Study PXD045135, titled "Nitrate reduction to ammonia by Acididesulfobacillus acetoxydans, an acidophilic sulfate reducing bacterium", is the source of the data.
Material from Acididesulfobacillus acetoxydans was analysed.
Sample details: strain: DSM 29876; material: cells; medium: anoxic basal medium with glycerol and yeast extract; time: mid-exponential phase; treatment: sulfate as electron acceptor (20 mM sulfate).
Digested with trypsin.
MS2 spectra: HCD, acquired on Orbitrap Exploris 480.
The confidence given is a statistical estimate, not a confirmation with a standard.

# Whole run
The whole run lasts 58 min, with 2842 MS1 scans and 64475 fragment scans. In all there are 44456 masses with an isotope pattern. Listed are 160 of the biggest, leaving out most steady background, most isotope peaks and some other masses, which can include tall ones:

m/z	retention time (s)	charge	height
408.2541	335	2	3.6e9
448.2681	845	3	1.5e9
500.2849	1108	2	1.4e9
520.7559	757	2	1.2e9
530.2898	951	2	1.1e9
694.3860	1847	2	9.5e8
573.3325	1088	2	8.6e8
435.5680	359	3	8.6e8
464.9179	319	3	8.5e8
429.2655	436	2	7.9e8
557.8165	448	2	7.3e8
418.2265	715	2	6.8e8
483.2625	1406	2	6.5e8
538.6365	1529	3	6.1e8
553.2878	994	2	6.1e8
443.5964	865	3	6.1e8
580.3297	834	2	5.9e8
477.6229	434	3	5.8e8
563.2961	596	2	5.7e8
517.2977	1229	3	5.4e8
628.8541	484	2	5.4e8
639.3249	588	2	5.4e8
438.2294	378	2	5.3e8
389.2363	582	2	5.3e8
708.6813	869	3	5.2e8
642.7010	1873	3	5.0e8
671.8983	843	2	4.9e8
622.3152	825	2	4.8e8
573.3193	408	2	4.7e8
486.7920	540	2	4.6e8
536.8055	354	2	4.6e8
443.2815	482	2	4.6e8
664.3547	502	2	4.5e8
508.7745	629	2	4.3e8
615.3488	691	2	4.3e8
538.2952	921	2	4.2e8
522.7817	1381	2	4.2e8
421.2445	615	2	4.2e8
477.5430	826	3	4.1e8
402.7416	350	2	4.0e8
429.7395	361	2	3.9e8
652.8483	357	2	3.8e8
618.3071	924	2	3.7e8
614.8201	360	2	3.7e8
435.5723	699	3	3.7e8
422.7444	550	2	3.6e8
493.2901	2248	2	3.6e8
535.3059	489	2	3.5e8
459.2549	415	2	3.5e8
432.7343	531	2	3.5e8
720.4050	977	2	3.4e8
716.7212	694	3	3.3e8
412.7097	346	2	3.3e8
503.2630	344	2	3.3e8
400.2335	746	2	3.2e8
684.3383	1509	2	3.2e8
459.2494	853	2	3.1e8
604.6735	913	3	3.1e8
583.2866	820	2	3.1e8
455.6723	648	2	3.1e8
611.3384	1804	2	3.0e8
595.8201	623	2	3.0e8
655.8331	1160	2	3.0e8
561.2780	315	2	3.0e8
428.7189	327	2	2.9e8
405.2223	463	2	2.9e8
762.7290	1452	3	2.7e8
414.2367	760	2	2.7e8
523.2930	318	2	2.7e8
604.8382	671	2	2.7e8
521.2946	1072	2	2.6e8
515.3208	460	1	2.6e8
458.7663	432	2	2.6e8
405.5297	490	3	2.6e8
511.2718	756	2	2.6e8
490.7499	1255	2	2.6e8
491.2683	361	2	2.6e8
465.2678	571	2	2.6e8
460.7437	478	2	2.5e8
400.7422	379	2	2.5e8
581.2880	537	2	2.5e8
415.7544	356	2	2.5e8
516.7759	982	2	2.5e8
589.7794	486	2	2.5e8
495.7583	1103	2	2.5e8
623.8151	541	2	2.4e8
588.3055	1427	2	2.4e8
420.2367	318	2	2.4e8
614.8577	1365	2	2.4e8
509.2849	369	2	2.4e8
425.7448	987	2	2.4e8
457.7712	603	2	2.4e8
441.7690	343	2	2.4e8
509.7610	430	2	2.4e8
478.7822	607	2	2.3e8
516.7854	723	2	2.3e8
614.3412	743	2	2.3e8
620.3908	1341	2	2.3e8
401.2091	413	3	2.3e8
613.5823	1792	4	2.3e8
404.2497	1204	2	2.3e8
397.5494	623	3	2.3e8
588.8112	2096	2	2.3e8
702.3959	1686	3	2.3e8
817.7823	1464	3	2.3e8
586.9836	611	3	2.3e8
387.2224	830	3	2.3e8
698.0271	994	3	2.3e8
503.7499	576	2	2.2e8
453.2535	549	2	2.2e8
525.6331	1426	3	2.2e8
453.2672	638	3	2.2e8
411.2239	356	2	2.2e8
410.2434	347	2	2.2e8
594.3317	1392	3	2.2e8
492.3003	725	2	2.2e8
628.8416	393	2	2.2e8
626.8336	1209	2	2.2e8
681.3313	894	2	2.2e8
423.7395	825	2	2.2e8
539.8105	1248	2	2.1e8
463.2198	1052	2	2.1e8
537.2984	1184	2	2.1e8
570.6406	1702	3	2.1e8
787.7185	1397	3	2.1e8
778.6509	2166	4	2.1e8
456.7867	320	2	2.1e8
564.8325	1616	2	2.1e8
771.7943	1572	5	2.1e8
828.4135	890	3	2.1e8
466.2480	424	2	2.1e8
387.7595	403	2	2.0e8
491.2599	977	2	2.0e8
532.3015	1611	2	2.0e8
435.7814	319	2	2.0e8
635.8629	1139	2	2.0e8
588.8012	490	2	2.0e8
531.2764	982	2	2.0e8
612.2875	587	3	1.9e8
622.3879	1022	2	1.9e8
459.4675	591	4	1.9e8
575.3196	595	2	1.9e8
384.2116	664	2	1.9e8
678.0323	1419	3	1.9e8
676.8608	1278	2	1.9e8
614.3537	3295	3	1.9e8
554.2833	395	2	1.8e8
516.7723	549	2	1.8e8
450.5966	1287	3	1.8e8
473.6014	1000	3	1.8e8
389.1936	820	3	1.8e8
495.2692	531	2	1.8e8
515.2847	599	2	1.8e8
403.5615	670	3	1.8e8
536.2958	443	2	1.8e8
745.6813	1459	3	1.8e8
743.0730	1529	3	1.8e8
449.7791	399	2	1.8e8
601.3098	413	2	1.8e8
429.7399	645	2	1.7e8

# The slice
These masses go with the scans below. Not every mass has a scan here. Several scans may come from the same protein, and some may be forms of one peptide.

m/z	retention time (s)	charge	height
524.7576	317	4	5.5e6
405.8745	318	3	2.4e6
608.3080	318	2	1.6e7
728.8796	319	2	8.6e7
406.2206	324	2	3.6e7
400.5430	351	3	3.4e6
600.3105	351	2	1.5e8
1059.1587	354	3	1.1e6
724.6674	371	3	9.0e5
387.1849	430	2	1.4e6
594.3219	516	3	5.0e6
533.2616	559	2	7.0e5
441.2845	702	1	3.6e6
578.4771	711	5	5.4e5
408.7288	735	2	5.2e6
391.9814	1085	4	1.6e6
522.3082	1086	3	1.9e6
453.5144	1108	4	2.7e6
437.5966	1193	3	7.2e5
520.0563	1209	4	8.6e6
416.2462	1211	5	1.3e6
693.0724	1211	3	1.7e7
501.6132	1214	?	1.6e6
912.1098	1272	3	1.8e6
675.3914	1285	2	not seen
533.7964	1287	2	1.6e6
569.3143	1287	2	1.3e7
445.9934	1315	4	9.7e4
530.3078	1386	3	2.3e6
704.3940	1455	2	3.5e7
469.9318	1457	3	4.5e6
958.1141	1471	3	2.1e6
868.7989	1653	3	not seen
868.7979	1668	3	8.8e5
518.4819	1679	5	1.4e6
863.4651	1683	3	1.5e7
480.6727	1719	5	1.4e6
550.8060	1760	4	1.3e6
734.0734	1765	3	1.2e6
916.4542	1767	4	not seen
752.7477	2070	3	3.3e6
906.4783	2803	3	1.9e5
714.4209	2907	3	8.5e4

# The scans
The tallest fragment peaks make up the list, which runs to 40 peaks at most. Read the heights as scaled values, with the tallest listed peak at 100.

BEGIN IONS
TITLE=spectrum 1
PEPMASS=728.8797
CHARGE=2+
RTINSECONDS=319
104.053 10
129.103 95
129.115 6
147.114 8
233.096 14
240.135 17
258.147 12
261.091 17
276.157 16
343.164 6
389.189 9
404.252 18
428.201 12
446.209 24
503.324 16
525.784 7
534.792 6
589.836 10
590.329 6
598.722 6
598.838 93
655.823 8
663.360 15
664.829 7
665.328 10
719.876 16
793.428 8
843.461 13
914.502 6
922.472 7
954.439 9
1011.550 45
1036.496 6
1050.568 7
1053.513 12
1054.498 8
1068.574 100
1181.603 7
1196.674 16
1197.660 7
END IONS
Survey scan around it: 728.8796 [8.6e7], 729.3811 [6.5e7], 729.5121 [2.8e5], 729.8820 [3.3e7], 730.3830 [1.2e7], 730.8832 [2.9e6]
Ions assigned: 104.053 -> M immonium; 129.103 -> y1-H2O; 147.114 -> y1; 233.096 -> a2; 258.147 -> y2-H2O; 261.091 -> b2; 276.157 -> y2; 389.189 -> b3; 404.252 -> y3; 428.201 -> b4-H2O; 446.209 -> b4; 503.324 -> y4; 525.784 -> y10-H2O²⁺; 534.792 -> y10²⁺; 589.836 -> y11-H2O²⁺; 590.329 -> y11-NH3²⁺; 598.838 -> y11²⁺; 655.823 -> b12²⁺; 663.360 -> y12²⁺; 719.876 -> prec-H2O²⁺; 843.461 -> y7; 914.502 -> y8; 954.439 -> b9; 1011.550 -> y9; 1050.568 -> y10-H2O; 1053.513 -> b10; 1068.574 -> y10; 1181.603 -> b11; 1196.674 -> y11
Peptide matches:
  MEKGPANPEVKEK	very high
Source protein: MarR-type HTH domain (DEACI_0670, A0A8S0WW30)

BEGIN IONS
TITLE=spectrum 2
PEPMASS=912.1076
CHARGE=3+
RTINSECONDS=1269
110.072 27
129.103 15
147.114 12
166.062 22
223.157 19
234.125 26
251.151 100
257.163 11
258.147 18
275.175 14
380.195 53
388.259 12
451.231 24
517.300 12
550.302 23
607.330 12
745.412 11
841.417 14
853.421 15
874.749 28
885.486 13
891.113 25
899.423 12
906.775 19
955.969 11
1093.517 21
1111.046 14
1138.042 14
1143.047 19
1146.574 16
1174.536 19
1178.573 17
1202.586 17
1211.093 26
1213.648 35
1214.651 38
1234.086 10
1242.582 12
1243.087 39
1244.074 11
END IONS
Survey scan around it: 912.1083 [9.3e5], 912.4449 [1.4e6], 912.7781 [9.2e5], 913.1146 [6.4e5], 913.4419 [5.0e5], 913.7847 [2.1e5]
Ions assigned: 110.072 -> H immonium; 129.103 -> y1-H2O; 147.114 -> y1; 223.157 -> a2; 251.151 -> b2; 257.163 -> y2-H2O; 258.147 -> y2-NH3; 275.175 -> y2; 380.195 -> b3; 388.259 -> y3; 451.231 -> b4; 517.300 -> y4; 550.302 -> b5; 607.330 -> y11²⁺; 745.412 -> y6; 841.417 -> y15²⁺; 1213.648 -> y11; 1214.651 -> y11 iso1; 1234.086 -> y22-NH3²⁺; 1242.582 -> y22²⁺
Peptide matches:
  LHEAVM(ox)QIDSEDHPGNTVVEELQK	high
Source protein: Protein GrpE (grpE, A0A8S0VVF0)

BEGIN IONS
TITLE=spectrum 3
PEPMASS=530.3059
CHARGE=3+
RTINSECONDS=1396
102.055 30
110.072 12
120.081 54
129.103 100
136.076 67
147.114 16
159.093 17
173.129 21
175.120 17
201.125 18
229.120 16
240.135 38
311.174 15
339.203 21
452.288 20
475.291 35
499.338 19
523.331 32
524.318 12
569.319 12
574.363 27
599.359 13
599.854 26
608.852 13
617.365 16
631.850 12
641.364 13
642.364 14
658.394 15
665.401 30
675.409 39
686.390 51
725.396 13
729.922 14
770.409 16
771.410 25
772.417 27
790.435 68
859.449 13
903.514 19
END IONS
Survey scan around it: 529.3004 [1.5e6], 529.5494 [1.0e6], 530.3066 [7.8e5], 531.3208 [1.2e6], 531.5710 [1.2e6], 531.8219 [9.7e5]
Ions assigned: 102.055 -> E immonium; 129.103 -> y1-H2O; 136.076 -> Y immonium; 147.114 -> y1; 201.125 -> y2-NH3; 229.120 -> internal LD; 240.135 -> b2; 339.203 -> b3; 452.288 -> b4; 475.291 -> y4; 523.331 -> b5; 569.319 -> y10²⁺; 574.363 -> y5; 658.394 -> a6; 675.409 -> y6; 686.390 -> b6; 772.417 -> y7-H2O; 790.435 -> y7; 903.514 -> y8
Peptide matches:
  (pyro)-EKVLAYLDTVEKAK	moderate
Source protein: MarR-type HTH domain (DEACI_0670, A0A8S0WW30), if the peptide is right

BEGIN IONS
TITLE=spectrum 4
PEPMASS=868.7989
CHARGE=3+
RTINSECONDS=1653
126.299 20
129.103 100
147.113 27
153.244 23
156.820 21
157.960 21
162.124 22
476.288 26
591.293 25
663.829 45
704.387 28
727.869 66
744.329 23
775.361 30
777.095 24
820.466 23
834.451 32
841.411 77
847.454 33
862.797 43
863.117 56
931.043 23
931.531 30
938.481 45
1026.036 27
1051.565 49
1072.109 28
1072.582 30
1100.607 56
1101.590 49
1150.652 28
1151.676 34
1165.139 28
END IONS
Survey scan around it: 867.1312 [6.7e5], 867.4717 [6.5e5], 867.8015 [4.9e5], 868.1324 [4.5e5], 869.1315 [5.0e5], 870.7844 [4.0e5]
Ions assigned: 129.103 -> y1-H2O; 147.113 -> y1; 591.293 -> y5; 663.829 -> b12²⁺; 704.387 -> y6; 727.869 -> b13²⁺; 744.329 -> b7; 847.454 -> prec-CH4SO³⁺; 862.797 -> prec-H2O³⁺; 863.117 -> prec-NH3³⁺; 938.481 -> y8; 1051.565 -> y9; 1100.607 -> y20²⁺; 1150.652 -> y10
Peptide matches:
  M(ox)EKGPANPEVKEKVLAYLDTVEK	high
Source protein: MarR-type HTH domain (DEACI_0670, A0A8S0WW30)

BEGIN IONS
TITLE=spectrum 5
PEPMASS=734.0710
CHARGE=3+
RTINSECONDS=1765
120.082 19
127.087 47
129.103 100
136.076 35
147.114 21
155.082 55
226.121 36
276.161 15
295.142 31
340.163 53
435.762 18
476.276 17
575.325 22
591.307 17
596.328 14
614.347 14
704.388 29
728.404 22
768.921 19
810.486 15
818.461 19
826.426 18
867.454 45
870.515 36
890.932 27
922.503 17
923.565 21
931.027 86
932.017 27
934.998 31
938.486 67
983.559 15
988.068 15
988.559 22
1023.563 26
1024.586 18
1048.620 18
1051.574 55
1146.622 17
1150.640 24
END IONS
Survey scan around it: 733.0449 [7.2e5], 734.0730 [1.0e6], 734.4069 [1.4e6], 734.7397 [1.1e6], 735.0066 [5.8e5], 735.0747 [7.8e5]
Relative to scan 4, the neutral mass is about 404.18 Da lighter. Recurring here: scan 4's y1, y5, y6, y8, y9 and y10.
Ions assigned: 127.087 -> a2; 129.103 -> y1-H2O; 136.076 -> Y immonium; 147.114 -> y1; 155.082 -> b2; 226.121 -> b3; 276.161 -> y2; 340.163 -> b4; 476.276 -> y4; 575.325 -> b11²⁺; 591.307 -> y5; 704.388 -> y6; 728.404 -> prec-NH3³⁺; 867.454 -> y7; 922.503 -> y16-NH3²⁺; 931.027 -> y16²⁺; 938.486 -> y8; 1023.563 -> y18²⁺; 1051.574 -> y9; 1150.640 -> y10
Peptide matches:
  GPANPEVKEKVLAYLDTVEK	very high
Source protein: MarR-type HTH domain (DEACI_0670, A0A8S0WW30)

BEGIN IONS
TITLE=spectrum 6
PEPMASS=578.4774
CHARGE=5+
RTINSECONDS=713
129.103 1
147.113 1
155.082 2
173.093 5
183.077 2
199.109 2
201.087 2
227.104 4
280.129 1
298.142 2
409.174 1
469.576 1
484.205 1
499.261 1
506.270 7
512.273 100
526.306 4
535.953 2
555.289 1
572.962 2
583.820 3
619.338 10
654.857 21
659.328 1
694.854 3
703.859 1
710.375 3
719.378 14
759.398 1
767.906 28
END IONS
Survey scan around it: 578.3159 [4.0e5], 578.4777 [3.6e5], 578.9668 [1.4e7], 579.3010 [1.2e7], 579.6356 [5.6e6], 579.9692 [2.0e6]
Ions assigned: 499.261 -> y10²⁺; 555.289 -> y5
Peptide matches:
  ETGDFSRVKDEAGGGQGAEAGGKEPGEPR	low
Source protein: Protein GrpE (grpE, A0A8S0VVF0), if the peptide is right

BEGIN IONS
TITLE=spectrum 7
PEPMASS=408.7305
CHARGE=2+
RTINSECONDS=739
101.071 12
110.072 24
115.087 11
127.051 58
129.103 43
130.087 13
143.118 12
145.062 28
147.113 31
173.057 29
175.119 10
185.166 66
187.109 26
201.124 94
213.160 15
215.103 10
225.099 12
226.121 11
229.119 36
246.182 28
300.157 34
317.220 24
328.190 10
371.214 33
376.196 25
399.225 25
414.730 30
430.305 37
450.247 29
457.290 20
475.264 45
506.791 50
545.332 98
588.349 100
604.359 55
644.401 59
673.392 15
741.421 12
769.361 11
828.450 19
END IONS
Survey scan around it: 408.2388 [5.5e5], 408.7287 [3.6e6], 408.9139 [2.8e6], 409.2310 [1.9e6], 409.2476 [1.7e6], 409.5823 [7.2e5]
Ions assigned: 129.103 -> y1-H2O; 130.087 -> y1-NH3; 145.062 -> a2; 147.113 -> y1; 173.057 -> b2; 246.182 -> y2; 300.157 -> internal DLA; 317.220 -> y3; 328.190 -> internal VDL; 371.214 -> y7-H2O²⁺; 399.225 -> internal VDLA; 430.305 -> y4; 545.332 -> y5; 644.401 -> y6; 741.421 -> y7-H2O
Peptide matches:
  GDVDLAVK	very high
Source protein: MarR-type HTH domain (DEACI_0670, A0A8S0WW30)

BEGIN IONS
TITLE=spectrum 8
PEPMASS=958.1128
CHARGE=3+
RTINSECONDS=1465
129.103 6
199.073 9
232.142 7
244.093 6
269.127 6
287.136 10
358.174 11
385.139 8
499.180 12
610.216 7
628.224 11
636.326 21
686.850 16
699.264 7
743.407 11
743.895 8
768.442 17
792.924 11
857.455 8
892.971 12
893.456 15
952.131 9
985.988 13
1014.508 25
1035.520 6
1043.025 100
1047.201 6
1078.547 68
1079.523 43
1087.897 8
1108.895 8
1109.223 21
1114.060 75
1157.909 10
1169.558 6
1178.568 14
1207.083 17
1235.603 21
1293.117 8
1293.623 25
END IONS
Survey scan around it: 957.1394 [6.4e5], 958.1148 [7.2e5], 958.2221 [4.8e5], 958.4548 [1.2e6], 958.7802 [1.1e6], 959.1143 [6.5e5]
Ions assigned: 199.073 -> b2-H2O; 232.142 -> y2; 244.093 -> internal ADG; 385.139 -> b4-H2O; 499.180 -> b6-H2O; 628.224 -> b7-H2O; 636.326 -> y11²⁺; 686.850 -> y12²⁺; 699.264 -> b8-H2O; 792.924 -> y14²⁺; 857.455 -> y15²⁺; 892.971 -> y16²⁺; 952.131 -> prec-H2O³⁺; 985.988 -> y18²⁺; 1014.508 -> y19²⁺; 1043.025 -> y20²⁺; 1078.547 -> y21²⁺; 1114.060 -> y22²⁺; 1169.558 -> y23-H2O²⁺; 1178.568 -> y23²⁺; 1207.083 -> y24²⁺; 1235.603 -> y25²⁺; 1293.117 -> y26²⁺
Peptide matches:
  ESADGGEAAGGGEAEVLTPEEQLSRAEGR	very high
Source protein: Protein GrpE (grpE, A0A8S0VVF0)

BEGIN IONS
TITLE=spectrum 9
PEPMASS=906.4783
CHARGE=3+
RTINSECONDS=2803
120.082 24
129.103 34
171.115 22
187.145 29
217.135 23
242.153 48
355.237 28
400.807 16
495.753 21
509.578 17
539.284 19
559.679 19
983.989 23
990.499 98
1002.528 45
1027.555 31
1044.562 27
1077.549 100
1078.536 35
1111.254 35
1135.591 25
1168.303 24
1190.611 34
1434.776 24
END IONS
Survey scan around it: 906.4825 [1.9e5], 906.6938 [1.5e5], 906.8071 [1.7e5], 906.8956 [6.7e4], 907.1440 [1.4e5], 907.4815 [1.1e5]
Ions assigned: 120.082 -> F immonium; 171.115 -> b2; 242.153 -> b3; 355.237 -> b4; 495.753 -> y8²⁺; 539.284 -> y9²⁺; 990.499 -> y8; 1077.549 -> y9; 1190.611 -> y10; 1434.776 -> y12
Peptide matches:
  AVALIEETVENNPFISPYLQAQDR	high
Source protein: Control of competence regulator ComK, YlbF/YmcA (DEACI_2602, A0A8S0WZF5)

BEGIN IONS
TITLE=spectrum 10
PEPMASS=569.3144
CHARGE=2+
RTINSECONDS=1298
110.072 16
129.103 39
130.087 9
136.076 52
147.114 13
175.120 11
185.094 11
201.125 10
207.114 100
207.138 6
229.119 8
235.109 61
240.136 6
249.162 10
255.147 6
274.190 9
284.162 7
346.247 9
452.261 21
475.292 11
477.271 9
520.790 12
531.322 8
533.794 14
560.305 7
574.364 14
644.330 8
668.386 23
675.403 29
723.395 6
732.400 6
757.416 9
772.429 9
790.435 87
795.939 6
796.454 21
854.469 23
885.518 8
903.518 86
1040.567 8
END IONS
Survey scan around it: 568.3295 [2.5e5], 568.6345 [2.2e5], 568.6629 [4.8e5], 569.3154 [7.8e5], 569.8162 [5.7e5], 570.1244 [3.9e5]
Ions assigned: 129.103 -> y1-H2O; 130.087 -> y1-NH3; 136.076 -> Y immonium; 147.114 -> y1; 201.125 -> y2-NH3; 207.114 -> a2; 229.119 -> internal LD; 235.109 -> b2; 346.247 -> y3; 452.261 -> y8²⁺; 475.292 -> y4; 533.794 -> y9²⁺; 560.305 -> prec-H2O²⁺; 574.364 -> y5; 675.403 -> y6; 772.429 -> y7-H2O; 790.435 -> y7; 885.518 -> y8-H2O; 903.518 -> y8
Peptide matches:
  AYLDTVEKAK	very high
Source protein: MarR-type HTH domain (DEACI_0670, A0A8S0WW30)

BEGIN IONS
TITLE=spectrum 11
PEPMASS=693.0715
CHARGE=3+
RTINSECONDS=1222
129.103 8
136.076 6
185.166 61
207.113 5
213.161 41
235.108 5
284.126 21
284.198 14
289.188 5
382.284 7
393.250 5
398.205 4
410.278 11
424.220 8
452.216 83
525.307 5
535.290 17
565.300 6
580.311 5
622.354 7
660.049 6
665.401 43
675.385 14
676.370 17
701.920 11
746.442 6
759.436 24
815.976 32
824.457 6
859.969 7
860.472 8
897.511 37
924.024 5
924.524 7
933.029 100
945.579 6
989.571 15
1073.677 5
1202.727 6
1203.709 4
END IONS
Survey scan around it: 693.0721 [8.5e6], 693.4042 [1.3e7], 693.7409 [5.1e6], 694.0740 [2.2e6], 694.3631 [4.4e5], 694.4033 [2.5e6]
Ions assigned: 129.103 -> y1-H2O; 136.076 -> Y immonium; 185.166 -> a2; 207.113 -> internal AY-CO; 213.161 -> b2; 235.108 -> internal AY; 284.198 -> b3; 289.188 -> y3; 622.354 -> y17³⁺; 660.049 -> y18³⁺; 701.920 -> y13²⁺; 746.442 -> y7; 759.436 -> y14²⁺; 815.976 -> y15²⁺; 897.511 -> y16²⁺; 924.024 -> y17-H2O²⁺; 924.524 -> y17-NH3²⁺; 933.029 -> y17²⁺; 945.579 -> y9; 989.571 -> y18²⁺; 1073.677 -> y10; 1202.727 -> y11
Peptide matches:
  VLAYLDTVEKAKSKEIAAK	very high
Source protein: MarR-type HTH domain (DEACI_0670, A0A8S0WW30)

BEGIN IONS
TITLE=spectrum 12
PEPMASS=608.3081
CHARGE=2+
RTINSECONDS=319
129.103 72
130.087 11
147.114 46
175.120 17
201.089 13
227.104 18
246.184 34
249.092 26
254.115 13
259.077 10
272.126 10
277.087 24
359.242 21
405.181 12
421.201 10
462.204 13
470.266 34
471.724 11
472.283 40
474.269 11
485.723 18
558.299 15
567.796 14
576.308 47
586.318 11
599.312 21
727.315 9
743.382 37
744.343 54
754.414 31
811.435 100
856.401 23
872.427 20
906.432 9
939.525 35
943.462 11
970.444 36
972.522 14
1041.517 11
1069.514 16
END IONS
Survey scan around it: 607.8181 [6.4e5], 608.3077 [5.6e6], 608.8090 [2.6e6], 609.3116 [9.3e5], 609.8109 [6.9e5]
Ions assigned: 129.103 -> y1-H2O; 130.087 -> y1-NH3; 147.114 -> y1; 227.104 -> internal PE; 246.184 -> y2; 249.092 -> a2; 259.077 -> b2-H2O; 277.087 -> b2; 405.181 -> b3; 421.201 -> b8²⁺; 462.204 -> b4; 470.266 -> y9²⁺; 472.283 -> y4; 485.723 -> b9²⁺; 576.308 -> prec-CH4SO²⁺; 586.318 -> y5; 599.312 -> prec-H2O²⁺; 727.315 -> b7-NH3; 744.343 -> b7; 754.414 -> y7; 811.435 -> y8; 906.432 -> b9-CH4SO; 939.525 -> y9; 970.444 -> b9; 1069.514 -> b10
Peptide matches:
  M(ox)EKGPANPEVK	very high
Source protein: MarR-type HTH domain (DEACI_0670, A0A8S0WW30)

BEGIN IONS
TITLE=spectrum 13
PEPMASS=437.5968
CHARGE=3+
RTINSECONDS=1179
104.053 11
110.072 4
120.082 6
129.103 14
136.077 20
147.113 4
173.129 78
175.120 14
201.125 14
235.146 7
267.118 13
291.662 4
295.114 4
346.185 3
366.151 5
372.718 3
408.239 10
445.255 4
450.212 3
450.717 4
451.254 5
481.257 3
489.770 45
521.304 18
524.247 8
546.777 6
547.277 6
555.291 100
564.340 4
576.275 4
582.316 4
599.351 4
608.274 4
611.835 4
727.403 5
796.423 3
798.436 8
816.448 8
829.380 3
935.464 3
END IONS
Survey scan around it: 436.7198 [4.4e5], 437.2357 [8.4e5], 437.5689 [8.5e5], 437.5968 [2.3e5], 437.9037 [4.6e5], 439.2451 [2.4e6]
Ions assigned: 129.103 -> y1-H2O; 147.113 -> y1; 521.304 -> y10²⁺; 599.351 -> y12²⁺; 798.436 -> y8-H2O; 816.448 -> y8
Peptide matches:
  IGVPKGDVDLAVK	high
Source protein: MarR-type HTH domain (DEACI_0670, A0A8S0WW30)

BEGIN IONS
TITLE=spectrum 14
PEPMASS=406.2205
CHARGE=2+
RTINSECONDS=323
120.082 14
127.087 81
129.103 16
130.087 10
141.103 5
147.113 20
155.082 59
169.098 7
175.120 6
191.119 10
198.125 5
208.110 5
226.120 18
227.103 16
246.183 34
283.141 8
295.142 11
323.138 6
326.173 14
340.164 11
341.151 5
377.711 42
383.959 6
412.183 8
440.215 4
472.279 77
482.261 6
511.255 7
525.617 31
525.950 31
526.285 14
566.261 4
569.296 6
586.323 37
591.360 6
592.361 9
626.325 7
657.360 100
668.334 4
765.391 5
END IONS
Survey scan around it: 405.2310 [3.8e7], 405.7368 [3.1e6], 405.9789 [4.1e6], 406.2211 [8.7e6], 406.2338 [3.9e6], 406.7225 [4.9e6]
Compared with scan 5, this peptide measures about 1388.76 Da lighter. Shared peaks include scan 5's b2, b3, b4 and y1.
Ions assigned: 127.087 -> a2; 129.103 -> y1-H2O; 130.087 -> y1-NH3; 141.103 -> internal PA-CO; 147.113 -> y1; 155.082 -> b2; 169.098 -> internal PA; 198.125 -> a3; 208.110 -> b3-H2O; 226.120 -> b3; 227.103 -> internal PE; 246.183 -> y2; 283.141 -> internal PAN; 323.138 -> b4-NH3; 326.173 -> internal PEV; 340.164 -> b4; 377.711 -> y7²⁺; 412.183 -> internal ANPE; 440.215 -> internal NPEV; 472.279 -> y4; 566.261 -> b6; 569.296 -> y5-NH3; 586.323 -> y5; 657.360 -> y6
Peptide matches:
  GPANPEVK	very high
Source protein: MarR-type HTH domain (DEACI_0670, A0A8S0WW30)

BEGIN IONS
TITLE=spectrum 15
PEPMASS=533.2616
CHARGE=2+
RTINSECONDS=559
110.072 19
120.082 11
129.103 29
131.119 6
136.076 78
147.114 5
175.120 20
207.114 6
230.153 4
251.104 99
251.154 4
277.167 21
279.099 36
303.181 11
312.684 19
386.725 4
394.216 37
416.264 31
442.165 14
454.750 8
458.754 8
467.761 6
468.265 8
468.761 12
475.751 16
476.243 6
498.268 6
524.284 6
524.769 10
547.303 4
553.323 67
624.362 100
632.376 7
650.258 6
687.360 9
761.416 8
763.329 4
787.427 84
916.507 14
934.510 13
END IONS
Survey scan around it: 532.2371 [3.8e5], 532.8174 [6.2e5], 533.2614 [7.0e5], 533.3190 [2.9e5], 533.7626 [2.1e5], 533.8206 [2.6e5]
Ions assigned: 110.072 -> H immonium; 136.076 -> Y immonium; 175.120 -> y1; 251.104 -> a2; 251.154 -> internal HL; 277.167 -> y4²⁺; 279.099 -> b2; 303.181 -> y2; 312.684 -> y5²⁺; 394.216 -> y6²⁺; 416.264 -> y3; 442.165 -> b3; 475.751 -> y7²⁺; 553.323 -> y4; 624.362 -> y5; 650.258 -> b5; 787.427 -> y6
Peptide matches:
  DYYAHLQR	very high
Source protein: Protein GrpE (grpE, A0A8S0VVF0)

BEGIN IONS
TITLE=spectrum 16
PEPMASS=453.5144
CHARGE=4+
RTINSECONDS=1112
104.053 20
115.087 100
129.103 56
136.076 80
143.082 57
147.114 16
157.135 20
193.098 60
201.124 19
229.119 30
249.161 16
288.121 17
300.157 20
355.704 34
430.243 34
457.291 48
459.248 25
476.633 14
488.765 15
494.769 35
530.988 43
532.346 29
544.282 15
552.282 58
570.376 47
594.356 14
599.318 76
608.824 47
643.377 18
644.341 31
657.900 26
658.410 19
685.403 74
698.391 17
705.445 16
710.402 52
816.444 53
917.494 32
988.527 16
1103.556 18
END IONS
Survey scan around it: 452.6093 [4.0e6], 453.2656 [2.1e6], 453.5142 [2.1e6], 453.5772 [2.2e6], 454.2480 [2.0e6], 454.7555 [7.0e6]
Ions assigned: 104.053 -> M immonium; 129.103 -> y1-H2O; 136.076 -> Y immonium; 147.114 -> y1; 193.098 -> a2; 476.633 -> y12³⁺; 530.988 -> y13³⁺; 657.900 -> y11²⁺; 705.445 -> y12-H2O²⁺
Peptide matches:
  GYYLKDKVLRPTMVK	high
Source protein: Protein GrpE (grpE, A0A8S0VVF0)
Likely co-fragmented peptide: AALDATMDLGRPK, 3+, precursor 453.58. Ions: 143.082 -> b2; 457.291 -> y4; 570.376 -> y5; 685.403 -> y6; 816.444 -> y7; 988.527 -> y9; 1103.556 -> y10

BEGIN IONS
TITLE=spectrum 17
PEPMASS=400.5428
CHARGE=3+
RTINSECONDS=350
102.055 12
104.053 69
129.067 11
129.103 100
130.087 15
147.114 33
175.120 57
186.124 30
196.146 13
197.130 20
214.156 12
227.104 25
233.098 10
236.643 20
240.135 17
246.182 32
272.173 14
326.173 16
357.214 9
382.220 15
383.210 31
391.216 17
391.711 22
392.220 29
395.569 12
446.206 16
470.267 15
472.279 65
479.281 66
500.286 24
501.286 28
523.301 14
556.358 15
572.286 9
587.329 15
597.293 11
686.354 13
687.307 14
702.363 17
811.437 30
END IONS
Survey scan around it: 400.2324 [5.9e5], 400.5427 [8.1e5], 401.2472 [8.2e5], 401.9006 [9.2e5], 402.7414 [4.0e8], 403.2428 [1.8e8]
Relative to scan 12, the neutral mass is about 16.00 Da lighter. The peaks in common include that scan's y1, y2, y4, y8 and y9²⁺. Moved by the same mass: that scan's b4 to 446.206.
Ions assigned: 102.055 -> E immonium; 104.053 -> M immonium; 129.103 -> y1-H2O; 130.087 -> y1-NH3; 147.114 -> y1; 233.098 -> a2; 236.643 -> y4²⁺; 246.182 -> y2; 326.173 -> internal PEV; 357.214 -> y3-H2O; 446.206 -> b4; 470.267 -> y9²⁺; 472.279 -> y4; 811.437 -> y8
Peptide matches:
  MEKGPANPEVK	very high
Source protein: MarR-type HTH domain (DEACI_0670, A0A8S0WW30)

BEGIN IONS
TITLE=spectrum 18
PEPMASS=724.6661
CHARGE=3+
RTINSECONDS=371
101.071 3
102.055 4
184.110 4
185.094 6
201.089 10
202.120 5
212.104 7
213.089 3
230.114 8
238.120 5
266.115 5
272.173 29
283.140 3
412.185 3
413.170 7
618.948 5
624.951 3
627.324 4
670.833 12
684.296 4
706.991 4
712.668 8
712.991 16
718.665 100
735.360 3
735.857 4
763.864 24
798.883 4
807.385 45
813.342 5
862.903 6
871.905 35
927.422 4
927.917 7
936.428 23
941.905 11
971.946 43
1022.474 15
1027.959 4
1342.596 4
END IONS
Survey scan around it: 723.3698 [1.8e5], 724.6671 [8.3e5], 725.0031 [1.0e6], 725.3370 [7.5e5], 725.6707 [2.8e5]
Ions assigned: 101.071 -> a1; 102.055 -> E immonium; 201.089 -> internal AE; 202.120 -> a2; 212.104 -> b2-H2O; 213.089 -> b2-NH3; 230.114 -> b2; 272.173 -> y2; 283.140 -> b3-H2O; 412.185 -> b4-H2O; 413.170 -> b4-NH3; 627.324 -> y11²⁺; 670.833 -> y12²⁺; 684.296 -> y6; 718.665 -> prec-H2O³⁺; 735.360 -> y13²⁺; 735.857 -> b14-H2O²⁺; 763.864 -> y14²⁺; 807.385 -> y15²⁺; 813.342 -> y7; 862.903 -> y16-H2O²⁺; 871.905 -> y16²⁺; 927.422 -> y17-H2O²⁺; 927.917 -> y17-NH3²⁺; 936.428 -> y17²⁺; 941.905 -> b18-H2O²⁺; 971.946 -> y18²⁺; 1022.474 -> y19²⁺
Peptide matches:
  QTAEESGESGRVKEEN(-nh3)GEPR	moderate
Source protein: Protein GrpE (grpE, A0A8S0VVF0), if the peptide is right

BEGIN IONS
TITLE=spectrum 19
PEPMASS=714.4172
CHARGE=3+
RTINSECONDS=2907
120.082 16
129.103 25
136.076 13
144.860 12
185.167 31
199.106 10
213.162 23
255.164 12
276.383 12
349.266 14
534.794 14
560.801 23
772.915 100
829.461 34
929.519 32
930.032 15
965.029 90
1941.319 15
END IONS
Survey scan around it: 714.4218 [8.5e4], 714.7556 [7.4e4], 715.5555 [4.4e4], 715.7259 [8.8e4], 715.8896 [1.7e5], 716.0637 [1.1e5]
Ions assigned: 120.082 -> F immonium; 185.167 -> a2; 213.162 -> b2; 560.801 -> y10²⁺; 772.915 -> y14²⁺; 829.461 -> y15²⁺; 929.519 -> y17²⁺; 965.029 -> y18²⁺
Peptide matches:
  IVASLLPVLDNFERAVAASR	high
Source protein: Protein GrpE (grpE, A0A8S0VVF0)

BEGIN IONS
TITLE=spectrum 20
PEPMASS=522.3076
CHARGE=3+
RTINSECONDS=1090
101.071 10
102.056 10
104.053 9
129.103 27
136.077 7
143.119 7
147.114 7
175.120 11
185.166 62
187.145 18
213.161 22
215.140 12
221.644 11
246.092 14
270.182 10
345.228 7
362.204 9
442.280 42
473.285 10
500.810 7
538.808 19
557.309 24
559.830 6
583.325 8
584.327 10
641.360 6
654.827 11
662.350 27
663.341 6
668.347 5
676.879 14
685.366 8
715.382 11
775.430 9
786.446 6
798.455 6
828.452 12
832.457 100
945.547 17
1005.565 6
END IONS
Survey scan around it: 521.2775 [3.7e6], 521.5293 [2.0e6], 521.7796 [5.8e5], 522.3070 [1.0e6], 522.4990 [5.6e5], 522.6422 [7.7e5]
Relative to scan 11, this peptide measures about 512.29 Da lighter. Recurring here: scan 11's b2. Moved by the same mass, divided by the ion's charge: that scan's y15²⁺ to 559.830 (y10²⁺ here), y16²⁺ to 641.360 (y11²⁺ here), y17²⁺ to 676.879 (y12²⁺ here).
Ions assigned: 102.056 -> E immonium; 129.103 -> y1-H2O; 136.077 -> Y immonium; 147.114 -> y1; 185.166 -> a2; 213.161 -> b2; 559.830 -> y10²⁺; 641.360 -> y11²⁺; 676.879 -> y12²⁺; 1005.565 -> y9
Peptide matches:
  VLAYLDTVEKAKSK	high
Source protein: MarR-type HTH domain (DEACI_0670, A0A8S0WW30)

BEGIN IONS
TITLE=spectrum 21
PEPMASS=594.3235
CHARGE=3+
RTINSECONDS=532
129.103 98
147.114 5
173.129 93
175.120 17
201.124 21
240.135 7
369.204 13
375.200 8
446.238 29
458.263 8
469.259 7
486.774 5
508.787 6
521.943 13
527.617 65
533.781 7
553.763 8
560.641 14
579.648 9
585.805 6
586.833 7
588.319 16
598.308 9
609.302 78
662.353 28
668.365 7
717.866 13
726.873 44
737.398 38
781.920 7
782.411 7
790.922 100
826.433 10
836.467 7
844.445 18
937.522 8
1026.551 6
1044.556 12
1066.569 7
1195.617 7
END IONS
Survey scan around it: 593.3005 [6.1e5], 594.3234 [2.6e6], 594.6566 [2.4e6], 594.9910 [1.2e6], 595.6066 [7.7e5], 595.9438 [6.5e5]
Ions assigned: 173.129 -> a2; 175.120 -> y1; 201.124 -> b2; 369.204 -> y6²⁺; 375.200 -> y3; 446.238 -> y4; 458.263 -> b4; 469.259 -> y8²⁺; 527.617 -> y13³⁺; 533.781 -> y9²⁺; 560.641 -> y14³⁺; 586.833 -> b10²⁺; 588.319 -> prec-H2O³⁺; 598.308 -> y10²⁺; 609.302 -> y5; 662.353 -> y11²⁺; 668.365 -> b11²⁺; 717.866 -> y12-H2O²⁺; 726.873 -> y12²⁺; 737.398 -> y6; 781.920 -> y13-H2O²⁺; 782.411 -> y13-NH3²⁺; 790.922 -> y13²⁺; 826.433 -> b7-H2O; 836.467 -> y7; 844.445 -> b7; 937.522 -> y8; 1026.551 -> b9-H2O; 1044.556 -> b9; 1066.569 -> y9
Peptide matches:
  TVKEKEETVKYAAER	very high
Source protein: Protein GrpE (grpE, A0A8S0VVF0)

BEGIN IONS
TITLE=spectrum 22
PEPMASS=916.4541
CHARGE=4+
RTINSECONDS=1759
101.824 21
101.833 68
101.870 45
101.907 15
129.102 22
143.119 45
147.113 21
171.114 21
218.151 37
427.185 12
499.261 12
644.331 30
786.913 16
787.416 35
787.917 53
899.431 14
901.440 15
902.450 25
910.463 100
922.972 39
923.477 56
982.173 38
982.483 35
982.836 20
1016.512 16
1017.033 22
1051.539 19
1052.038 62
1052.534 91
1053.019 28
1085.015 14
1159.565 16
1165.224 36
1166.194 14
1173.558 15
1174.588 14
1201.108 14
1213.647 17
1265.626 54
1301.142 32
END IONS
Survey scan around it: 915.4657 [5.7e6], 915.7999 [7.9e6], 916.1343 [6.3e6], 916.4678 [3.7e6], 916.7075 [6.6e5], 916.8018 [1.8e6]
Ions assigned: 129.102 -> y1-H2O; 143.119 -> a2; 147.113 -> y1; 171.114 -> b2; 982.483 -> b18-H2O²⁺; 1085.015 -> y19²⁺; 1213.647 -> y11
Peptide matches:
  AVGETFDPKLHEAVMQIDSEDHPGNTVVEELQK	low
Source protein: Protein GrpE (grpE, A0A8S0VVF0), if the peptide is right

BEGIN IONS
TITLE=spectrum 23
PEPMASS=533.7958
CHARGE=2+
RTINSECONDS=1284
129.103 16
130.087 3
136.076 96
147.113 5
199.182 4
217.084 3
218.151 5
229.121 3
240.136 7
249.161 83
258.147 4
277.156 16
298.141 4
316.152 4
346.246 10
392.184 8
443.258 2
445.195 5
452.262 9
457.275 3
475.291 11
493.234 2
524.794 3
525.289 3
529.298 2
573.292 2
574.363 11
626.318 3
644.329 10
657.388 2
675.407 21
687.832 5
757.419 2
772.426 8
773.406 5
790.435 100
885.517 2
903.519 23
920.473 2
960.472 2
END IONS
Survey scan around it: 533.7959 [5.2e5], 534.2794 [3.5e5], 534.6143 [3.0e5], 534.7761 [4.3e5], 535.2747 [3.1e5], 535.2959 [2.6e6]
Compared with scan 10, the neutral mass is about 71.04 Da lighter. The two peak together, so the shorter may have broken off the longer in the ion source. Recurring here: scan 10's y1, y3, y4, y5, y6, y7, y8 and y8²⁺.
Ions assigned: 129.103 -> y1-H2O; 130.087 -> y1-NH3; 136.076 -> Y immonium; 147.113 -> y1; 217.084 -> internal DT; 218.151 -> y2; 229.121 -> internal LD; 240.136 -> internal EK-H2O; 249.161 -> a2; 258.147 -> internal EK; 277.156 -> b2; 298.141 -> internal DTV-H2O; 316.152 -> internal DTV; 346.246 -> y3; 392.184 -> b3; 443.258 -> y8-H2O²⁺; 445.195 -> internal DTVE; 452.262 -> y8²⁺; 457.275 -> y4-H2O; 475.291 -> y4; 493.234 -> b4; 524.794 -> prec-H2O²⁺; 525.289 -> prec-NH3²⁺; 574.363 -> y5; 657.388 -> y6-H2O; 675.407 -> y6; 772.426 -> y7-H2O; 773.406 -> y7-NH3; 790.435 -> y7; 885.517 -> y8-H2O; 903.519 -> y8; 920.473 -> b8
Peptide matches:
  YLDTVEKAK	very high
Source protein: MarR-type HTH domain (DEACI_0670, A0A8S0WW30)

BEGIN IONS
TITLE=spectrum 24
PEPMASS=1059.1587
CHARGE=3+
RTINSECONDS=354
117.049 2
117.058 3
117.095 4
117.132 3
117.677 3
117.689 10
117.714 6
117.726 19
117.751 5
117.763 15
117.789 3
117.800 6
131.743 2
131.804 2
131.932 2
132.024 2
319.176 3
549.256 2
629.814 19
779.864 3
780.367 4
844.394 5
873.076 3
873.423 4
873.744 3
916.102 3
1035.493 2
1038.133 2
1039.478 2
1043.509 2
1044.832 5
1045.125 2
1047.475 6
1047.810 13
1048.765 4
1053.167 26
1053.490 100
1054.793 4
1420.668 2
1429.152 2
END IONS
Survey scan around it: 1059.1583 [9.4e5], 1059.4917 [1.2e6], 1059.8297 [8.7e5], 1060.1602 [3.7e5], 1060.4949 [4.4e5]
Ions assigned: 319.176 -> y3; 549.256 -> y5; 629.814 -> y12²⁺; 779.864 -> y15²⁺; 780.367 -> y15²⁺ iso1; 844.394 -> y16²⁺; 1053.167 -> prec-H2O³⁺; 1053.490 -> prec-NH3³⁺; 1420.668 -> b27-NH3²⁺; 1429.152 -> b27²⁺
Peptide matches:
  QTAEESGESGRVKEENGEPRQAGAETEGSR	low
Source protein: Protein GrpE (grpE, A0A8S0VVF0), if the peptide is right

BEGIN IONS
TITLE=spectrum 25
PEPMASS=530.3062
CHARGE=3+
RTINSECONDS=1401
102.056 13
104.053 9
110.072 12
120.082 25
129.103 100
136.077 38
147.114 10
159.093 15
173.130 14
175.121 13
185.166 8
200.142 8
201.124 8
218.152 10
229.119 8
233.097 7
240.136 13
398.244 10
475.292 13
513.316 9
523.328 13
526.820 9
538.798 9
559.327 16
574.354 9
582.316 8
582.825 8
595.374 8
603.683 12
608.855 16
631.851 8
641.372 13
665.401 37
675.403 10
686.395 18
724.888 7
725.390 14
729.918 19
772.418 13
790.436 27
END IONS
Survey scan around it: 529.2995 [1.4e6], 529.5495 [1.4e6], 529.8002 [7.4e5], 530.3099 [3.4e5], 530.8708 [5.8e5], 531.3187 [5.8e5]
Relative to scan 10, this peptide measures about 451.28 Da heavier. Shared peaks include scan 10's y1, y4, y5, y6 and y7. Moved by the same mass: scan 10's b2 to 686.395 (b6 here).
Ions assigned: 102.056 -> E immonium; 129.103 -> y1-H2O; 136.077 -> Y immonium; 147.114 -> y1; 200.142 -> y2-H2O; 201.124 -> y2-NH3; 218.152 -> y2; 240.136 -> b2; 475.292 -> y4; 523.328 -> b5; 574.354 -> y5; 675.403 -> y6; 686.395 -> b6; 772.418 -> y7-H2O; 790.436 -> y7
Peptide matches:
  (pyro)-EKVLAYLDTVEKAK	low
Source protein: MarR-type HTH domain (DEACI_0670, A0A8S0WW30), if the peptide is right

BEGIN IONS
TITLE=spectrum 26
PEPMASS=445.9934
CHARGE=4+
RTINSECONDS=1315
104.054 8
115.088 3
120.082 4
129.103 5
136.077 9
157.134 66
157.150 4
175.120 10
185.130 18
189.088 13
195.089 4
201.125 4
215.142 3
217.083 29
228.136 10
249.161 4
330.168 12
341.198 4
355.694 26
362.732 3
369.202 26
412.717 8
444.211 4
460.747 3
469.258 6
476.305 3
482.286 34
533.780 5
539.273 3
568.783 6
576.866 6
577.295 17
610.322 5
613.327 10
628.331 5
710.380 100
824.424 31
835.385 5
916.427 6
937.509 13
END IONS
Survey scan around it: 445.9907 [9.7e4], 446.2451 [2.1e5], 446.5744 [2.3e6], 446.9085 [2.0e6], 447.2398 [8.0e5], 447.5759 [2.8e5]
Same neutral mass as scan 21, in a different charge state, but 13 min later. The peaks in common include scan 21's b2, y1, y6²⁺, y8, y8²⁺ and y9²⁺.
Ions assigned: 136.077 -> Y immonium; 175.120 -> y1; 201.125 -> b2; 369.202 -> y6²⁺; 460.747 -> y8-NH3²⁺; 469.258 -> y8²⁺; 533.780 -> y9²⁺; 937.509 -> y8
Peptide matches:
  TVKEKEETVKYAAER	high
Source protein: Protein GrpE (grpE, A0A8S0VVF0)

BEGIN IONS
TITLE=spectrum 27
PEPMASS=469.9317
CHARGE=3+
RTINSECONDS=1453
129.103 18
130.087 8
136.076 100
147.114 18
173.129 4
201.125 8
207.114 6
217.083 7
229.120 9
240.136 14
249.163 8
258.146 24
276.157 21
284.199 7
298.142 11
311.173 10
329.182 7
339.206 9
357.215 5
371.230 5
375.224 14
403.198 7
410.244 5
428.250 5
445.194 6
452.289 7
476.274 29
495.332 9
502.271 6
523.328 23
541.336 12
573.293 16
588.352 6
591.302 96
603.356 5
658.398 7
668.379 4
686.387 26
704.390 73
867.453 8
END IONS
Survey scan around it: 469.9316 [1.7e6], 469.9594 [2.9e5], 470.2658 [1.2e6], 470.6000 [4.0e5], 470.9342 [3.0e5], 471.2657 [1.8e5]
Relative to scan 5, this peptide measures about 792.42 Da lighter. Shared peaks include scan 5's y1, y2, y4, y5 and y7.
Ions assigned: 129.103 -> y1-H2O; 130.087 -> y1-NH3; 136.076 -> Y immonium; 147.114 -> y1; 173.129 -> internal TV-CO; 201.125 -> internal TV; 217.083 -> internal DT; 229.120 -> internal LD; 240.136 -> b2-H2O; 258.146 -> b2; 276.157 -> y2; 284.199 -> internal VLA; 339.206 -> b3-H2O; 357.215 -> b3; 375.224 -> y3; 445.194 -> internal DTVE; 452.289 -> b4-H2O; 476.274 -> y4; 523.328 -> b5-H2O; 541.336 -> b5; 573.293 -> y5-H2O; 591.302 -> y5; 686.387 -> b6-H2O; 704.390 -> prec²⁺; 867.453 -> y7
Peptide matches:
  EKVLAYLDTVEK	very high
Source protein: MarR-type HTH domain (DEACI_0670, A0A8S0WW30)

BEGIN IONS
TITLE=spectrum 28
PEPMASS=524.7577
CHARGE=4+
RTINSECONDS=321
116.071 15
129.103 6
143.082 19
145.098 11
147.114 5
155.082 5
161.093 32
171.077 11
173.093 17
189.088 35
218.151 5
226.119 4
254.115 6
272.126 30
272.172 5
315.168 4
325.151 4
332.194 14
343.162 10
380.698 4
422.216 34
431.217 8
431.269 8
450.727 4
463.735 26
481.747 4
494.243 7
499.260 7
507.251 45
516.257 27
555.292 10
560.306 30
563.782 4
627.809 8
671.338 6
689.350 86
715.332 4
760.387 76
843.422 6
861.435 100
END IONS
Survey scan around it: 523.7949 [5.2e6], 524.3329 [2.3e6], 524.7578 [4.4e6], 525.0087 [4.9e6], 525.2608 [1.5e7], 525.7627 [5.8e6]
Ions assigned: 272.172 -> y2; 463.735 -> y9²⁺; 499.260 -> y10²⁺; 555.292 -> y5; 563.782 -> y11²⁺; 627.809 -> y13²⁺
Peptide matches:
  VKDEAGGGQGAEAGGKEPGEPR	high
Source protein: Protein GrpE (grpE, A0A8S0VVF0)

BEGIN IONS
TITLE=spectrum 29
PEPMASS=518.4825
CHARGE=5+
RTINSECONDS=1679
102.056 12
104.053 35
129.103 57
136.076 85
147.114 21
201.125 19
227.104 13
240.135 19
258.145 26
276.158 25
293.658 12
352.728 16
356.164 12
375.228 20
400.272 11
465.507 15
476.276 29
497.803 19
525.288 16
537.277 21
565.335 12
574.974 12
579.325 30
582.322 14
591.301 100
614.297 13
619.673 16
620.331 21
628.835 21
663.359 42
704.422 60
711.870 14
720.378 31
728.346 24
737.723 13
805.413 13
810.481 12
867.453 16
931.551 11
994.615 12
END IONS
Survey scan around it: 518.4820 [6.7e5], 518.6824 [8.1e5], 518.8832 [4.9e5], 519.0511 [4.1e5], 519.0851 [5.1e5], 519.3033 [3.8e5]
Relative to scan 4, this peptide measures about 16.00 Da lighter. Shared peaks include scan 4's y1 and y5. Moved by the same mass: that scan's b7 to 728.346.
Ions assigned: 102.056 -> E immonium; 104.053 -> M immonium; 129.103 -> y1-H2O; 136.076 -> Y immonium; 147.114 -> y1; 201.125 -> internal TV; 227.104 -> internal PE; 258.145 -> y2-H2O; 276.158 -> y2; 356.164 -> b7-NH3²⁺; 375.228 -> y3; 476.276 -> y4; 591.301 -> y5; 614.297 -> b6; 728.346 -> b7; 867.453 -> y7
Peptide matches:
  MEKGPANPEVKEKVLAYLDTVEK	high
Source protein: MarR-type HTH domain (DEACI_0670, A0A8S0WW30)

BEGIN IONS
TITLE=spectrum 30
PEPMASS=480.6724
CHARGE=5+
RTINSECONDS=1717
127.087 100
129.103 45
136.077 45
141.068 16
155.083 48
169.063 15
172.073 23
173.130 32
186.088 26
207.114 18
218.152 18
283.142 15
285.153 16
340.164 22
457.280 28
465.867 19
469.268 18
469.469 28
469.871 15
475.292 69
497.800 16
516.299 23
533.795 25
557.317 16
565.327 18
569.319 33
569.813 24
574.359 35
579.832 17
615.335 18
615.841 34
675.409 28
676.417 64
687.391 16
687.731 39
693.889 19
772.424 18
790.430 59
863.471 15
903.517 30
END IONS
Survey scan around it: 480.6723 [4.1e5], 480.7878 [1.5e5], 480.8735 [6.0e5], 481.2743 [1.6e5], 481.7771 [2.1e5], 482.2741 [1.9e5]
Relative to scan 5, this peptide measures about 199.13 Da heavier. Shared peaks include that scan's b2 and b4. Moved by the same mass: that scan's y2 to 475.292 (y4 here), y4 to 675.409 (y6 here), y5 to 790.430 (y7 here), y6 to 903.517 (y8 here).
Ions assigned: 127.087 -> a2; 129.103 -> y1-H2O; 136.077 -> Y immonium; 155.083 -> b2; 186.088 -> internal AN; 218.152 -> y2; 283.142 -> internal PAN; 340.164 -> b4; 457.280 -> y4-H2O; 469.268 -> y21⁵⁺; 469.469 -> y21⁵⁺ iso1; 475.292 -> y4; 533.795 -> y9²⁺; 569.319 -> y10²⁺; 574.359 -> y5; 675.409 -> y6; 687.391 -> y18³⁺; 687.731 -> y18³⁺ iso1; 772.424 -> y7-H2O; 790.430 -> y7; 903.517 -> y8
Peptide matches:
  GPANPEVKEKVLAYLDTVEKAK	high
Source protein: MarR-type HTH domain (DEACI_0670, A0A8S0WW30)

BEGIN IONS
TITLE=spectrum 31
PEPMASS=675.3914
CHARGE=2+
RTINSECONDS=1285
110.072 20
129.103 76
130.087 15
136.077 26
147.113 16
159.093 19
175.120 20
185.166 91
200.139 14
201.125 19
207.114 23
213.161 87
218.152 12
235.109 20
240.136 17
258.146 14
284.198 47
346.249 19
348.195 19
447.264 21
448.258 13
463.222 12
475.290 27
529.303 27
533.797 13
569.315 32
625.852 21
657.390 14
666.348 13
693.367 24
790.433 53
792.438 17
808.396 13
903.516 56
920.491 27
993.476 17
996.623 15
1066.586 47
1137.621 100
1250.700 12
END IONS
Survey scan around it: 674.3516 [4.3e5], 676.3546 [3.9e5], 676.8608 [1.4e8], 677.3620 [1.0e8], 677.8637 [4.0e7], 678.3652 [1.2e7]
Relative to scan 10, this peptide measures about 212.15 Da heavier. Shared peaks include scan 10's y1, y3, y4, y7, y8 and y9²⁺. Shifted by that mass: that scan's b2 to 447.264 (b4 here).
Ions assigned: 129.103 -> y1-H2O; 130.087 -> y1-NH3; 136.077 -> Y immonium; 147.113 -> y1; 185.166 -> a2; 200.139 -> y2-H2O; 201.125 -> y2-NH3; 207.114 -> internal AY-CO; 213.161 -> b2; 218.152 -> y2; 235.109 -> internal AY; 240.136 -> internal EK-H2O; 258.146 -> internal EK; 284.198 -> b3; 346.249 -> y3; 348.195 -> internal LAY; 447.264 -> b4; 463.222 -> internal AYLD; 475.290 -> y4; 533.797 -> y9²⁺; 569.315 -> y10²⁺; 625.852 -> y11²⁺; 657.390 -> y6-H2O; 790.433 -> y7; 903.516 -> y8; 1066.586 -> y9; 1137.621 -> y10; 1250.700 -> y11
Peptide matches:
  VLAYLDTVEKAK	very high
Source protein: MarR-type HTH domain (DEACI_0670, A0A8S0WW30)

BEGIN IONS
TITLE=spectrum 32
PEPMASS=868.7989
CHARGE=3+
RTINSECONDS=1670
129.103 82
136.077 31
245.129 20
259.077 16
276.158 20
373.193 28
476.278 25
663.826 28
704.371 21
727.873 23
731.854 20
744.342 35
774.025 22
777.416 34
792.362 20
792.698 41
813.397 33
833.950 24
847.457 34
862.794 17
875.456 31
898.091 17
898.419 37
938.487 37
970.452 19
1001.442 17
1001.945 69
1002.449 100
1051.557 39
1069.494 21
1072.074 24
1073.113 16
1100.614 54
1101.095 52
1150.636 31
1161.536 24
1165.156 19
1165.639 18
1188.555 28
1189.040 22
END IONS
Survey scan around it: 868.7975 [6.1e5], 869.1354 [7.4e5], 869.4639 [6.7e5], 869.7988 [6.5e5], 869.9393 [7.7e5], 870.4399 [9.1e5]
Same precursor as scan 4 and at about the same time. The peaks in common include scan 4's b7, b12²⁺, b13²⁺, y6, y8, y9, y10 and y20²⁺.
Ions assigned: 129.103 -> y1-H2O; 136.077 -> Y immonium; 259.077 -> b2-H2O; 276.158 -> y2; 476.278 -> y4; 663.826 -> b12²⁺; 704.371 -> y6; 727.873 -> b13²⁺; 744.342 -> b7; 777.416 -> b14²⁺; 833.950 -> b15²⁺; 862.794 -> prec-H2O³⁺; 938.487 -> y8; 970.452 -> b9; 1051.557 -> y9; 1069.494 -> b10; 1072.074 -> y19²⁺; 1100.614 -> y20²⁺; 1150.636 -> y10
Peptide matches:
  M(ox)EKGPANPEVKEKVLAYLDTVEK	very high
Source protein: MarR-type HTH domain (DEACI_0670, A0A8S0WW30)

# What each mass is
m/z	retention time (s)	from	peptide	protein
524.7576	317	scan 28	VKDEAGGGQGAEAGGKEPGEPR	grpE
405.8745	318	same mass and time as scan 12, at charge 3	M(ox)EKGPANPEVK	MarR-type HTH domain (A0A8S0WW30)
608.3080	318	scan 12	M(ox)EKGPANPEVK	MarR-type HTH domain (A0A8S0WW30)
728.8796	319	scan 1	MEKGPANPEVKEK	MarR-type HTH domain (A0A8S0WW30)
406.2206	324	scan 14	GPANPEVK	MarR-type HTH domain (A0A8S0WW30)
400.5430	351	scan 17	MEKGPANPEVK	MarR-type HTH domain (A0A8S0WW30)
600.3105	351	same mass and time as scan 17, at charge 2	MEKGPANPEVK	MarR-type HTH domain (A0A8S0WW30)
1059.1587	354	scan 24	QTAEESGESGRVKEENGEPRQAGAETEGSR (uncertain)	grpE, if the peptide is right
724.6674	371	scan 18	QTAEESGESGRVKEEN(-nh3)GEPR (uncertain)	grpE, if the peptide is right
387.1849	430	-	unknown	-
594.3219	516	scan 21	TVKEKEETVKYAAER	grpE
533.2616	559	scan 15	DYYAHLQR	grpE
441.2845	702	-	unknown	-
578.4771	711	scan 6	ETGDFSRVKDEAGGGQGAEAGGKEPGEPR (uncertain)	grpE, if the peptide is right
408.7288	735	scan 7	GDVDLAVK	MarR-type HTH domain (A0A8S0WW30)
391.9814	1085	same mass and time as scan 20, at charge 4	VLAYLDTVEKAKSK	MarR-type HTH domain (A0A8S0WW30)
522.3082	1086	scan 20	VLAYLDTVEKAKSK	MarR-type HTH domain (A0A8S0WW30)
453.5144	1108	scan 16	GYYLKDKVLRPTMVK	grpE
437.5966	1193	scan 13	IGVPKGDVDLAVK	MarR-type HTH domain (A0A8S0WW30)
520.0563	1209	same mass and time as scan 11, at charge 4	VLAYLDTVEKAKSKEIAAK	MarR-type HTH domain (A0A8S0WW30)
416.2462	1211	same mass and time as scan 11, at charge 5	VLAYLDTVEKAKSKEIAAK	MarR-type HTH domain (A0A8S0WW30)
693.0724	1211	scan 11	VLAYLDTVEKAKSKEIAAK	MarR-type HTH domain (A0A8S0WW30)
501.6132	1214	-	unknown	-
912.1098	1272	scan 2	LHEAVM(ox)QIDSEDHPGNTVVEELQK	grpE
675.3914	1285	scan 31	VLAYLDTVEKAK	MarR-type HTH domain (A0A8S0WW30)
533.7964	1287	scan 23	YLDTVEKAK	MarR-type HTH domain (A0A8S0WW30)
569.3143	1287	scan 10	AYLDTVEKAK	MarR-type HTH domain (A0A8S0WW30)
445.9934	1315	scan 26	TVKEKEETVKYAAER	grpE
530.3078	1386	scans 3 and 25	(pyro)-EKVLAYLDTVEKAK (uncertain)	MarR-type HTH domain (A0A8S0WW30), if the peptide is right
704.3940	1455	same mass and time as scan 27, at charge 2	EKVLAYLDTVEK	MarR-type HTH domain (A0A8S0WW30)
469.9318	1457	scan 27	EKVLAYLDTVEK	MarR-type HTH domain (A0A8S0WW30)
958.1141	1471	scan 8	ESADGGEAAGGGEAEVLTPEEQLSRAEGR	grpE
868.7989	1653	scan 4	M(ox)EKGPANPEVKEKVLAYLDTVEK	MarR-type HTH domain (A0A8S0WW30)
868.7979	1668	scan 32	M(ox)EKGPANPEVKEKVLAYLDTVEK	MarR-type HTH domain (A0A8S0WW30)
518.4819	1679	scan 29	MEKGPANPEVKEKVLAYLDTVEK	MarR-type HTH domain (A0A8S0WW30)
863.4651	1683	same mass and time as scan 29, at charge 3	MEKGPANPEVKEKVLAYLDTVEK	MarR-type HTH domain (A0A8S0WW30)
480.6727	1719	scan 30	GPANPEVKEKVLAYLDTVEKAK	MarR-type HTH domain (A0A8S0WW30)
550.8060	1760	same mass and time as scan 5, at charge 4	GPANPEVKEKVLAYLDTVEK	MarR-type HTH domain (A0A8S0WW30)
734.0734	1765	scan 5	GPANPEVKEKVLAYLDTVEK	MarR-type HTH domain (A0A8S0WW30)
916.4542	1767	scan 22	AVGETFDPKLHEAVMQIDSEDHPGNTVVEELQK (uncertain)	grpE, if the peptide is right
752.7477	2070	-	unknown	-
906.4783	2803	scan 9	AVALIEETVENNPFISPYLQAQDR	Control of competence regulator ComK, YlbF/YmcA (A0A8S0WZF5)
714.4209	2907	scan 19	IVASLLPVLDNFERAVAASR	grpE

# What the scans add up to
- Scans 1, 4, 5, 7, 10, 11, 12, 13, 14, 17, 20, 23, 27, 29, 30, 31 and 32: 14 peptides of MarR-type HTH domain (DEACI_0670, A0A8S0WW30). These scans cover residues 1-45 of its 73 residues. Scans 3 and 25 may belong here too.
- Scans 2, 8, 15, 16, 19, 21, 26 and 28: 7 peptides of Protein GrpE (grpE, A0A8S0VVF0). These scans cover residues 39-60, 93-121, 124-131, 143-177 and 219-257 of its 260 residues. Scans 6, 18, 22 and 24 may belong here too.